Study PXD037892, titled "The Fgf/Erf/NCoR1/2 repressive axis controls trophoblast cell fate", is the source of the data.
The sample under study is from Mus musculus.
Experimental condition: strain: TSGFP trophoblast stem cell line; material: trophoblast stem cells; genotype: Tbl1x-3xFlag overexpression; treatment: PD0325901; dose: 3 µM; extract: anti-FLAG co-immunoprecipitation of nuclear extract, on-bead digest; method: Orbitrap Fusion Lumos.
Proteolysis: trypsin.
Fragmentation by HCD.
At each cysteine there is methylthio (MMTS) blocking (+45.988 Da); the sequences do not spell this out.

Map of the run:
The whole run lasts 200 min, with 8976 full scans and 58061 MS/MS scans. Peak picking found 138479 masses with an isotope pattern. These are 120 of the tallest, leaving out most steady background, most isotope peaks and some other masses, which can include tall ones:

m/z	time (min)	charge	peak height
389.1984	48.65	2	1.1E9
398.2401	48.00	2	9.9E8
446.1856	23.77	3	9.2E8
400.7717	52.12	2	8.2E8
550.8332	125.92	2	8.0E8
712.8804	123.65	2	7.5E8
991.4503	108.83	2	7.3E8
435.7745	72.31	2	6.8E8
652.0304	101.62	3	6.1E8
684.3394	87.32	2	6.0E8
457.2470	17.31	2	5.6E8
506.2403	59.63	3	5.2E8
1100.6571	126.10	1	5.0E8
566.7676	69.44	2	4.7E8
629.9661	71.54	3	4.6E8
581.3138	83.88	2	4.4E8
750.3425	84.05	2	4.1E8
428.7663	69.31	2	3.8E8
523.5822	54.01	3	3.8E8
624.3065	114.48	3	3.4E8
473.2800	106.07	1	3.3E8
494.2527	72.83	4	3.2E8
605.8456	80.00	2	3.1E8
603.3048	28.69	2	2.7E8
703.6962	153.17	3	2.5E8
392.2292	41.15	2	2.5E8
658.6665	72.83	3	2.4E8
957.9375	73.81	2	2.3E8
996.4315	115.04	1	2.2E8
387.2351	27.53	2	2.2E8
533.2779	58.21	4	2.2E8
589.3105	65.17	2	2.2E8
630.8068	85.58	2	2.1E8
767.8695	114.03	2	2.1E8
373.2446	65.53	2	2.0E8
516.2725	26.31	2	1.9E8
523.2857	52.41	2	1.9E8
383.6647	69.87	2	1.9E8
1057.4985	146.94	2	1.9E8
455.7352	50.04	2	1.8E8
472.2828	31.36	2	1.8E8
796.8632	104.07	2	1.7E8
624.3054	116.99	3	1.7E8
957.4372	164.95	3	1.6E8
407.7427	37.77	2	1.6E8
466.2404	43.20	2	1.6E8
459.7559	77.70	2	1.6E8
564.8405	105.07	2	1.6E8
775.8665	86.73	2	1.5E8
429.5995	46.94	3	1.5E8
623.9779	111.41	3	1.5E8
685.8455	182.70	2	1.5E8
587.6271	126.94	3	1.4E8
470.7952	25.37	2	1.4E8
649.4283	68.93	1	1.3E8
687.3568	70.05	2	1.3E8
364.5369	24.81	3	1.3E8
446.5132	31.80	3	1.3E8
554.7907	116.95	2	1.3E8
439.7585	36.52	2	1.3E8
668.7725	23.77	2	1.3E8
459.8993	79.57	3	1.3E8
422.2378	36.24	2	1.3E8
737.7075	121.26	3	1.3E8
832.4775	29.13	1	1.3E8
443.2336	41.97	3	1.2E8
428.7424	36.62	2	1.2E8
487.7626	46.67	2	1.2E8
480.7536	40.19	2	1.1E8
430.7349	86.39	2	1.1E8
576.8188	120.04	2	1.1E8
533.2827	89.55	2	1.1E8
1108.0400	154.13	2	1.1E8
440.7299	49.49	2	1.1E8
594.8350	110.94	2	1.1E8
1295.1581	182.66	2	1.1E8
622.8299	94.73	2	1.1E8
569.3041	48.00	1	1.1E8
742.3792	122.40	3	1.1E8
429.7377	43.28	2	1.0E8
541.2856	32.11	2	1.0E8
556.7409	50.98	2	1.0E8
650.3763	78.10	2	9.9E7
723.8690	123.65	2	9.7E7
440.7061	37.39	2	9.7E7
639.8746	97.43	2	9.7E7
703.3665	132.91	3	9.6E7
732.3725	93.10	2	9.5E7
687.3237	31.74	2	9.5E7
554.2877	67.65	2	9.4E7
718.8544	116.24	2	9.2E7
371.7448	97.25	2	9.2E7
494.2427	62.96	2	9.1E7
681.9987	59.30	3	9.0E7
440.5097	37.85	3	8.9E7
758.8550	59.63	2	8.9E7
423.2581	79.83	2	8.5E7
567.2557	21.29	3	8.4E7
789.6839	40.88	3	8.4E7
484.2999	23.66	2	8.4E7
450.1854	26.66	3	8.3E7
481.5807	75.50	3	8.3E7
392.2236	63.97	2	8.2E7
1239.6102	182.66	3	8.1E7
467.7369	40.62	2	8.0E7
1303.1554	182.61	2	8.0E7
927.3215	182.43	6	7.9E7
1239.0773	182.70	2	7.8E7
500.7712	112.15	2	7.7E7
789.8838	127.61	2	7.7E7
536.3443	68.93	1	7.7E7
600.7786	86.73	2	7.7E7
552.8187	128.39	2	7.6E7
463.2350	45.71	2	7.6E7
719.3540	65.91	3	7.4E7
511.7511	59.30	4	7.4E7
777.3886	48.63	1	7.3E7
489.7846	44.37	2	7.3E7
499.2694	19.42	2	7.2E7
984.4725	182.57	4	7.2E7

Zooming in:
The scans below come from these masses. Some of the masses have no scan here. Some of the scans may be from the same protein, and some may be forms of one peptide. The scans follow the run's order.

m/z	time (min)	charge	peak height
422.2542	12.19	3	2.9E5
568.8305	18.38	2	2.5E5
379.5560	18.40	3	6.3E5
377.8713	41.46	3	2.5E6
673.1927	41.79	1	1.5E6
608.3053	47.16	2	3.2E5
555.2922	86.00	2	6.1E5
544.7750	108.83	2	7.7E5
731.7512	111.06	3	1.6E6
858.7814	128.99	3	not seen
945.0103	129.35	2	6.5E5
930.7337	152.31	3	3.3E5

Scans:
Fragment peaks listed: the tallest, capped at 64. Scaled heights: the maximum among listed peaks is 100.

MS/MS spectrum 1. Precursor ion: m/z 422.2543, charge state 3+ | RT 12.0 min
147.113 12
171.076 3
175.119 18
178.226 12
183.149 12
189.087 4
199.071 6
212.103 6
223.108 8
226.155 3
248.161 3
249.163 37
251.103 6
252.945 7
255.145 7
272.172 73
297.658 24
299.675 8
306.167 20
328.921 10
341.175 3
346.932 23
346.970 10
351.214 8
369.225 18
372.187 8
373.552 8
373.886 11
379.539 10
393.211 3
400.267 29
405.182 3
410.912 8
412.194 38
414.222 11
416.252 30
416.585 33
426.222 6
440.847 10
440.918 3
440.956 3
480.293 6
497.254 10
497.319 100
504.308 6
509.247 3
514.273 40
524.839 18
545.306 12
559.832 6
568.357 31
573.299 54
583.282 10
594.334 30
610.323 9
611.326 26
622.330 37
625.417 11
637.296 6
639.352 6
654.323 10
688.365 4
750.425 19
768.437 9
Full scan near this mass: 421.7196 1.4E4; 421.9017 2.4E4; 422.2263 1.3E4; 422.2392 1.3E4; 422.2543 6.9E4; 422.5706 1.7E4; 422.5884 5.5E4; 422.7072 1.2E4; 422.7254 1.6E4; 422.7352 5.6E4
Possible peptides:
1. ESGRPIKPPRK: firm, 99%
Source protein: Bromodomain-containing protein 2 (Brd2, Q7JJ13)
What each peak is: y1 (147.113), y3 (400.267), y4 (497.319), y4 2+ (249.163), y5 (625.417), y9 2+ (524.839), y10 2+ (568.357), b7 (768.437), y4-NH3 (480.293), b2-H2O (199.071), b4-H2O (412.194), b5-H2O (509.247), b6-H2O (622.330), b7-H2O (750.425), a2 (189.087), precursor-H2O 3+ (416.252), int. KP (226.155), int. PPR (351.214), precursor-H2O 3+ M+1 (416.585)

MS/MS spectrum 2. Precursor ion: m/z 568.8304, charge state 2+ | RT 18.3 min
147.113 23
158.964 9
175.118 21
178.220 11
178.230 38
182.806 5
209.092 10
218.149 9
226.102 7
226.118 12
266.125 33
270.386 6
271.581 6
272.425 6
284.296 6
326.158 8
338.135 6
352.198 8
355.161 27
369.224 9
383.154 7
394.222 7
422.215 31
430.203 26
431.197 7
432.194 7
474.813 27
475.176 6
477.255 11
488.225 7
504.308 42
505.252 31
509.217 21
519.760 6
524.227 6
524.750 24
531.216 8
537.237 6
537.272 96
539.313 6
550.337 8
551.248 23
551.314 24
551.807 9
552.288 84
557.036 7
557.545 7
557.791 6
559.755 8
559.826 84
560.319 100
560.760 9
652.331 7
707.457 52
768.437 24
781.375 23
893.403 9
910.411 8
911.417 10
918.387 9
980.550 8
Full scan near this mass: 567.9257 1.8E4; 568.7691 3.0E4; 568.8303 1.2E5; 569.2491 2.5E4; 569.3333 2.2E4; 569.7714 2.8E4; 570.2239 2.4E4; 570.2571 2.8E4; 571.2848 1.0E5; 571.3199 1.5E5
Compared with scan 1, this peptide measures about 128.09 Da lighter. The peaks in common include scan 1's b7. Moved by the same mass, divided by the ion's charge: that scan's y4 to 369.224 (y3 here), y10 2+ to 504.308 (y9 2+ here).
Possible peptides:
1. ESGRPIKPPR: good, 90%
Source protein: Bromodomain-containing protein 2 (Brd2, Q7JJ13)
What each peak is: y1 (175.118), y3 (369.224), y6 (707.457), y9 2+ (504.308), b4 (430.203), b7 (768.437), y3-NH3 (352.198), precursor-H2O 2+ (559.826), precursor-NH3 2+ (560.319)

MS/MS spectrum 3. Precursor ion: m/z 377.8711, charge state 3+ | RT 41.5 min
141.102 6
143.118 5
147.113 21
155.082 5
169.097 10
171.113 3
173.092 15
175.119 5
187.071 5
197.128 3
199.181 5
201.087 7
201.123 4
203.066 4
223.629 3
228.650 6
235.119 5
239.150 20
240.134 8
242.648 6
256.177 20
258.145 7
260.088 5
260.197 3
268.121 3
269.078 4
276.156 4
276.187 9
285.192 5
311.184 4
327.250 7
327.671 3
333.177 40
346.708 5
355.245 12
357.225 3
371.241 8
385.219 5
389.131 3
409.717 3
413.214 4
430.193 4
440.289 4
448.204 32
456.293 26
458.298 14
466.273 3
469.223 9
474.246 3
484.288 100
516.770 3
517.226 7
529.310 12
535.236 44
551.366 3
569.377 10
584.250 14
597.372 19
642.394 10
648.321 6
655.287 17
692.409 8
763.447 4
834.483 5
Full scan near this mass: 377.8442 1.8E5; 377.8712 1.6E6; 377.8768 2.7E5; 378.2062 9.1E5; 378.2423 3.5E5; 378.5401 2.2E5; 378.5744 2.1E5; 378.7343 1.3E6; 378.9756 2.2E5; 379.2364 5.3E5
Possible peptides: unidentified

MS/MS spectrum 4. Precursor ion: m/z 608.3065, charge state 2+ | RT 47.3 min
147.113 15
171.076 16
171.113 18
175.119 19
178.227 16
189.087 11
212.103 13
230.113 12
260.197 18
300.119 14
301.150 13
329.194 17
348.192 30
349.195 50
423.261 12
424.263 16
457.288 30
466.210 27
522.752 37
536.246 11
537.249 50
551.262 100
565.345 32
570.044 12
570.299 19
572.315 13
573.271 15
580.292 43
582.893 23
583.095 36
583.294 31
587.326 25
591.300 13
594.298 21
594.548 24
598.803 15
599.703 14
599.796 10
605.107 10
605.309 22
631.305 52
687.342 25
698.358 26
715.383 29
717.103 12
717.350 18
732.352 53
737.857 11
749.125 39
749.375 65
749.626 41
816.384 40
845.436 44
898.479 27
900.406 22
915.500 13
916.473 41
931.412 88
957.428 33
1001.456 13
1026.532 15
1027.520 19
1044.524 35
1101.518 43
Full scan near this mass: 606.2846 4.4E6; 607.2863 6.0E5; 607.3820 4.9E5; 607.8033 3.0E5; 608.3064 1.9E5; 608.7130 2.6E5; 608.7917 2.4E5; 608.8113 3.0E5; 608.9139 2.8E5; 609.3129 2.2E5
Possible peptides:
1. IGIDEDDKGPR isolated at M+1: firm, 99%
Source protein: Bromodomain-containing protein 2 (Brd2, Q7JJ13)
What each peak is: y1 (175.119), y3 (329.194), y4 (457.288), y5 (572.315), y6 (687.342), y7 (816.384), y8 (931.412), y8 2+ (466.210), y9 2+ (522.752), y10 (1101.518), y10 2+ (551.262), b2 (171.113), precursor-H2O 2+ (598.803), int. DKG (301.150)

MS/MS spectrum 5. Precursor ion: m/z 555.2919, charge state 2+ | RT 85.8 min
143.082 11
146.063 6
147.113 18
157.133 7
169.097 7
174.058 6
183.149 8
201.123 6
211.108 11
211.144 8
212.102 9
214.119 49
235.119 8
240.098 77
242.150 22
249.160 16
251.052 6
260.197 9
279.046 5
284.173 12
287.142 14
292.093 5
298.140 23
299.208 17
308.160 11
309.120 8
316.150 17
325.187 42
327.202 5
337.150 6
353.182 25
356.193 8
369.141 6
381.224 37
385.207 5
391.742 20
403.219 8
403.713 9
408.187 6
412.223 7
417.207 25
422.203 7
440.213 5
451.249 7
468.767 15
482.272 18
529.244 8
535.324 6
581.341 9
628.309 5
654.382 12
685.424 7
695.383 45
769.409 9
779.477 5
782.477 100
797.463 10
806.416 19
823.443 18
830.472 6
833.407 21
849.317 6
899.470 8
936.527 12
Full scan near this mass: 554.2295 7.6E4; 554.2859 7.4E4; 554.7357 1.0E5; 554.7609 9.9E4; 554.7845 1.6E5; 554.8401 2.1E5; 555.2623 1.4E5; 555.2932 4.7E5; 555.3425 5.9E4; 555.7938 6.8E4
Possible peptides:
1. (ac)-MLQNVTPHK: firm, 99%
Source protein: Bromodomain-containing protein 2 (Brd2, Q7JJ13)
What each peak is: y1 (147.113), y2 (284.173), y3 (381.224), y4 (482.272), y5 (581.341), y6 (695.383), y7 (823.443), y7 2+ (412.223), y8 (936.527), y8 2+ (468.767), b1 (174.058), b2 (287.142), b4 (529.244), b5 (628.309), y7-NH3 (806.416), y7-H2O 2+ (403.219), y7-NH3 2+ (403.713), a1 (146.063), int. LQN (356.193)
Apparently also in the isolation window: AAAIPPIQVTK [z=2] - b2 (143.082), b3 (214.119), b4 (327.202), y6 (685.424), y7 (782.477)

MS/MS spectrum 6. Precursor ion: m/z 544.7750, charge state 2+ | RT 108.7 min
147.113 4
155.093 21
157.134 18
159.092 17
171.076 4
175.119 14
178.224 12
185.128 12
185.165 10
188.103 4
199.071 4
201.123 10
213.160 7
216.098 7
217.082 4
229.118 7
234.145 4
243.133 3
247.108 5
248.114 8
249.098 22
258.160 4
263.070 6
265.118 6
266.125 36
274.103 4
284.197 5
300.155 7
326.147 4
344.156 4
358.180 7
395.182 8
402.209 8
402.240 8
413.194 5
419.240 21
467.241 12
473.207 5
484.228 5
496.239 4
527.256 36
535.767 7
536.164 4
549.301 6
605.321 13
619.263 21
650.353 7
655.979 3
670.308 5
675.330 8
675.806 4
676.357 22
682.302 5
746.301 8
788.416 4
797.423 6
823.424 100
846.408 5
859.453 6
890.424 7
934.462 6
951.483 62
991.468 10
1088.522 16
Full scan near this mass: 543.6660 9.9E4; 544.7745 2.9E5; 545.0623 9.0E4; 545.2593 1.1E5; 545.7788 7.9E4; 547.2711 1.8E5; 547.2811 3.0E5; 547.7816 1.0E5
Possible peptides:
1. HQFAWPFR: firm, 99%
Source protein: Bromodomain-containing protein 2 (Brd2, Q7JJ13)
What each peak is: y1 (175.119), y3 (419.240), y4 (605.321), y5 (676.357), y6 (823.424), y7 (951.483), b2 (266.125), b3 (413.194), b4 (484.228), b5 (670.308), y7-NH3 (934.462), b2-H2O (248.114), b2-NH3 (249.098), b3-H2O (395.182), precursor-H2O 2+ (535.767), imm W (159.092)

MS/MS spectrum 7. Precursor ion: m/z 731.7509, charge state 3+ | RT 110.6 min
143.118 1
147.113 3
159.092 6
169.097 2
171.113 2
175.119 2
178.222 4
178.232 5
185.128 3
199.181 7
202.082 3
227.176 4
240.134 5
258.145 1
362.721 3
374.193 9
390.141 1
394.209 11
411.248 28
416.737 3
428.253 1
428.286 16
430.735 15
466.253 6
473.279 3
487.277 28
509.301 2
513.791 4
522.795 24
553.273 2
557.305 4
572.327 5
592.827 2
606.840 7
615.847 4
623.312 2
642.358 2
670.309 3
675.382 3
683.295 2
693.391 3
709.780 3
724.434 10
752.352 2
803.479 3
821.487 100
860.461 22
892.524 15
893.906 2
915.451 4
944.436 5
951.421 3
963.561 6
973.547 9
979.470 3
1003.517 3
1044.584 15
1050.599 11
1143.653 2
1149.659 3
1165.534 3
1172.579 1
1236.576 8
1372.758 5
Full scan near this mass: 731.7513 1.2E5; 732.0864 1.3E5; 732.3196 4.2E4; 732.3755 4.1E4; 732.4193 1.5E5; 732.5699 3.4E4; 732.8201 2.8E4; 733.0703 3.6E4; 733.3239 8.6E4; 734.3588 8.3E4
Possible peptides:
1. SLHSAGPPLLAVSAAPPAQPLAK: firm, 99%
Source protein: Bromodomain-containing protein 2 (Brd2, Q7JJ13)
What each peak is: y1 (147.113), y4 (428.286), y7 (724.434), y7 2+ (362.721), y8 (821.487), y8 2+ (411.248), y9 (892.524), y10 (963.561), y11 (1050.599), y12 (1149.659), b6 (553.273), b8 2+ (374.193), b9 (860.461), b9 2+ (430.735), b10 (973.547), b10 2+ (487.277), b11 (1044.584), b11 2+ (522.795), b12 (1143.653), b12 2+ (572.327), b13 2+ (615.847), b15 (1372.758), b11-H2O 2+ (513.791), b13-H2O 2+ (606.840), b14-H2O 2+ (642.358), int. AV-CO (143.118), int. AP (169.097), int. AV (171.113), int. LA (185.128), int. LL-CO (199.181), int. LL (227.176), int. AAP (240.134), int. AVS (258.145), int. PPAQ (394.209)

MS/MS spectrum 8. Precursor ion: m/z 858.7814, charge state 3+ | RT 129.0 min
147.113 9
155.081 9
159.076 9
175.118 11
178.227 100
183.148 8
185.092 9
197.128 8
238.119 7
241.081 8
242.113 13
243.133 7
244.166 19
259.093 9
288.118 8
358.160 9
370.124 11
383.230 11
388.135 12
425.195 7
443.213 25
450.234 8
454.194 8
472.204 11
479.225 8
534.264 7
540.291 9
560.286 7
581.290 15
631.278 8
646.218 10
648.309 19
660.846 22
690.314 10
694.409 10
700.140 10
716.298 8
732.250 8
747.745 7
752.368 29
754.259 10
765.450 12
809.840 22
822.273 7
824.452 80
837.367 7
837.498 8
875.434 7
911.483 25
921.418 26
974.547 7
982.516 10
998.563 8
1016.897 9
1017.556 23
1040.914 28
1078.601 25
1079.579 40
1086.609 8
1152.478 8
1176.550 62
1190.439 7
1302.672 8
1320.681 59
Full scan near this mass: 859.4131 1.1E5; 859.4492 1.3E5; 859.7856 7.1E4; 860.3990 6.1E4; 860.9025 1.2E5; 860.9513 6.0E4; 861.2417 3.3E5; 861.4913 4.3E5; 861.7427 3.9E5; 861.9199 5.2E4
Possible peptides:
1. ADTTTPTPTAILAPGSPASPPGSLEPK: good, 90%
Source protein: Bromodomain-containing protein 2 (Brd2, Q7JJ13)
What each peak is: y1 (147.113), y2 (244.166), y8 (824.452), y9 (911.483), y10 (982.516), y11 (1079.579), y11 2+ (540.291), y14 (1320.681), y14 2+ (660.846), b3 (288.118), y14-H2O (1302.672), b5-H2O (472.204), a2 (159.076), int. PGS (242.113), int. PTAI (383.230), int. PASPP (450.234), int. PPGSLE (581.290)

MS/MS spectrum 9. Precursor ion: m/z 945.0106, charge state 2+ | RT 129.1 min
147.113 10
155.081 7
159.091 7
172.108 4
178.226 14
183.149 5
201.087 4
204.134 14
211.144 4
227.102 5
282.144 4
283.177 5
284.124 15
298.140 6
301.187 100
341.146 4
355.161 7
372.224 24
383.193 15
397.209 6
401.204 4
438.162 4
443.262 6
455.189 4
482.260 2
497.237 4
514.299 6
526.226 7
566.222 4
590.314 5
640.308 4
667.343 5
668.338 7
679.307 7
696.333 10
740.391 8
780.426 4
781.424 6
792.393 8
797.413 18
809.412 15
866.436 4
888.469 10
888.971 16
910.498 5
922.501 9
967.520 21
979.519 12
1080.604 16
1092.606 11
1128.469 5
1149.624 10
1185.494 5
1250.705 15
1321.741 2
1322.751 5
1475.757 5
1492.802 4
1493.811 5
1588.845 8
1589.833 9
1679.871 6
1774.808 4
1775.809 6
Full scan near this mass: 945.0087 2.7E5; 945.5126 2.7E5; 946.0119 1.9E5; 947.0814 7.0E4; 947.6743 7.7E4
Possible peptides:
1. LPGEGNAGLLGLGPEAAAPGK: firm, 99%
Source protein: Bromodomain-containing protein 2 (Brd2, Q7JJ13)
What each peak is: y1 (147.113), y2 (204.134), y3 (301.187), y4 (372.224), y5 (443.262), y6 (514.299), y8 (740.391), y9 (797.413), y10 (910.498), y11 (967.520), y12 (1080.604), y14 (1250.705), y15 (1321.741), y17 (1492.802), y20 2+ (888.469), b2 (211.144), b4 (397.209), b8 (696.333), b9 (809.412), b10 (922.501), b11 (979.519), b12 (1092.606), b13 (1149.624), b18 (1588.845), y3-H2O (283.177), b8-NH3 (679.307), b9-NH3 (792.393), a2 (183.149), a8 (668.338), a9 (781.424), int. PG (155.081), int. EA (201.087), int. PE (227.102), int. PGE (284.124), int. PEA (298.140), int. PGEG (341.146), int. GPEA (355.161), int. PGEGN (455.189), int. PGEGNA (526.226), y20 2+ M+1 (888.971), y17 M+1 (1493.811)

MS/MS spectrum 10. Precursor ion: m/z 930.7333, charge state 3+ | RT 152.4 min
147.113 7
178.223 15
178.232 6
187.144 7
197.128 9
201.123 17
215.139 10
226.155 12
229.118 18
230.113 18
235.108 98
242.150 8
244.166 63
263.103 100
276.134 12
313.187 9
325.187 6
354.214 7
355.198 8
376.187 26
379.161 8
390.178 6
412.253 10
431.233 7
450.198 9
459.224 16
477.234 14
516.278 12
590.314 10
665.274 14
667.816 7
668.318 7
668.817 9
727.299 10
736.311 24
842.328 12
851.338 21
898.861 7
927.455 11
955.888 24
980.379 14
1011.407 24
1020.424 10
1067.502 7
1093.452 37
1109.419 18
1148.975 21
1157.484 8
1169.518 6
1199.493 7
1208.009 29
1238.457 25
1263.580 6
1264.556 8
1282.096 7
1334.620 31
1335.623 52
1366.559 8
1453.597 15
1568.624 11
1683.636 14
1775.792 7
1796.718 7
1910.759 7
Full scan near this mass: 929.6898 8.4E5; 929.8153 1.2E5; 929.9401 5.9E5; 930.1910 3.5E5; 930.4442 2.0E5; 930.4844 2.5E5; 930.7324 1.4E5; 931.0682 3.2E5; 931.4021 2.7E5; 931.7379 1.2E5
Possible peptides:
1. DFLTQFQNLDDSKEEEDACGSQPK: firm, 99%
Source protein: Isoform 2 of Origin recognition complex subunit 3 (Orc3, Q9JK30-2)
What each peak is: y1 (147.113), y2 (244.166), y5 (516.278), y6 (665.274), y7 (736.311), y8 (851.338), y9 (980.379), y10 (1109.419), y11 (1238.457), y12 (1366.559), y13 (1453.597), y13 2+ (727.299), y14 (1568.624), y15 (1683.636), y15 2+ (842.328), y16 (1796.718), y16 2+ (898.861), y17 (1910.759), y17 2+ (955.888), y19 2+ (1093.452), y20 2+ (1157.484), y21 2+ (1208.009), y22 2+ (1264.556), b2 (263.103), b3 (376.187), b4 (477.234), y2-H2O (226.155), y3-H2O (354.214), y3-NH3 (355.198), y18-NH3 2+ (1011.407), y20-NH3 2+ (1148.975), y21-NH3 2+ (1199.493), b4-H2O (459.224), a2 (235.108), int. LT-CO (187.144), int. LT-H2O (197.128), int. LD-CO (201.123), int. LT (215.139), int. LD (229.118), int. TQ (230.113), int. QF (276.134), int. FQN (390.178)

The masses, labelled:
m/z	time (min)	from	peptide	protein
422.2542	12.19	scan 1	ESGRPIKPPRK	Brd2
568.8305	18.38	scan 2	ESGRPIKPPR	Brd2
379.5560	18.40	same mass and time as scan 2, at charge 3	ESGRPIKPPR	Brd2
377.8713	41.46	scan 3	unknown	-
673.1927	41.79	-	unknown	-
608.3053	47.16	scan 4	IGIDEDDKGPR isolated at M+1	Brd2
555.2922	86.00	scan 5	(ac)-MLQNVTPHK	Brd2
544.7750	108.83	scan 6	HQFAWPFR	Brd2
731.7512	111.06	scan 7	SLHSAGPPLLAVSAAPPAQPLAK	Brd2
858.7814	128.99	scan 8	ADTTTPTPTAILAPGSPASPPGSLEPK	Brd2
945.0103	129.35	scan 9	LPGEGNAGLLGLGPEAAAPGK	Brd2
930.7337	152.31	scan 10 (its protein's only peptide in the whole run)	DFLTQFQNLDDSKEEEDACGSQPK	Orc3 (rests on one peptide)

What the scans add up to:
- Scans 1, 2, 4, 5, 6, 7, 8 and 9: 8 peptides of Bromodomain-containing protein 2 (Brd2, Q7JJ13). These scans cover residues 1-30, 92-99, 252-274, 282-308, 318-328 and 565-575 of its 798 residues.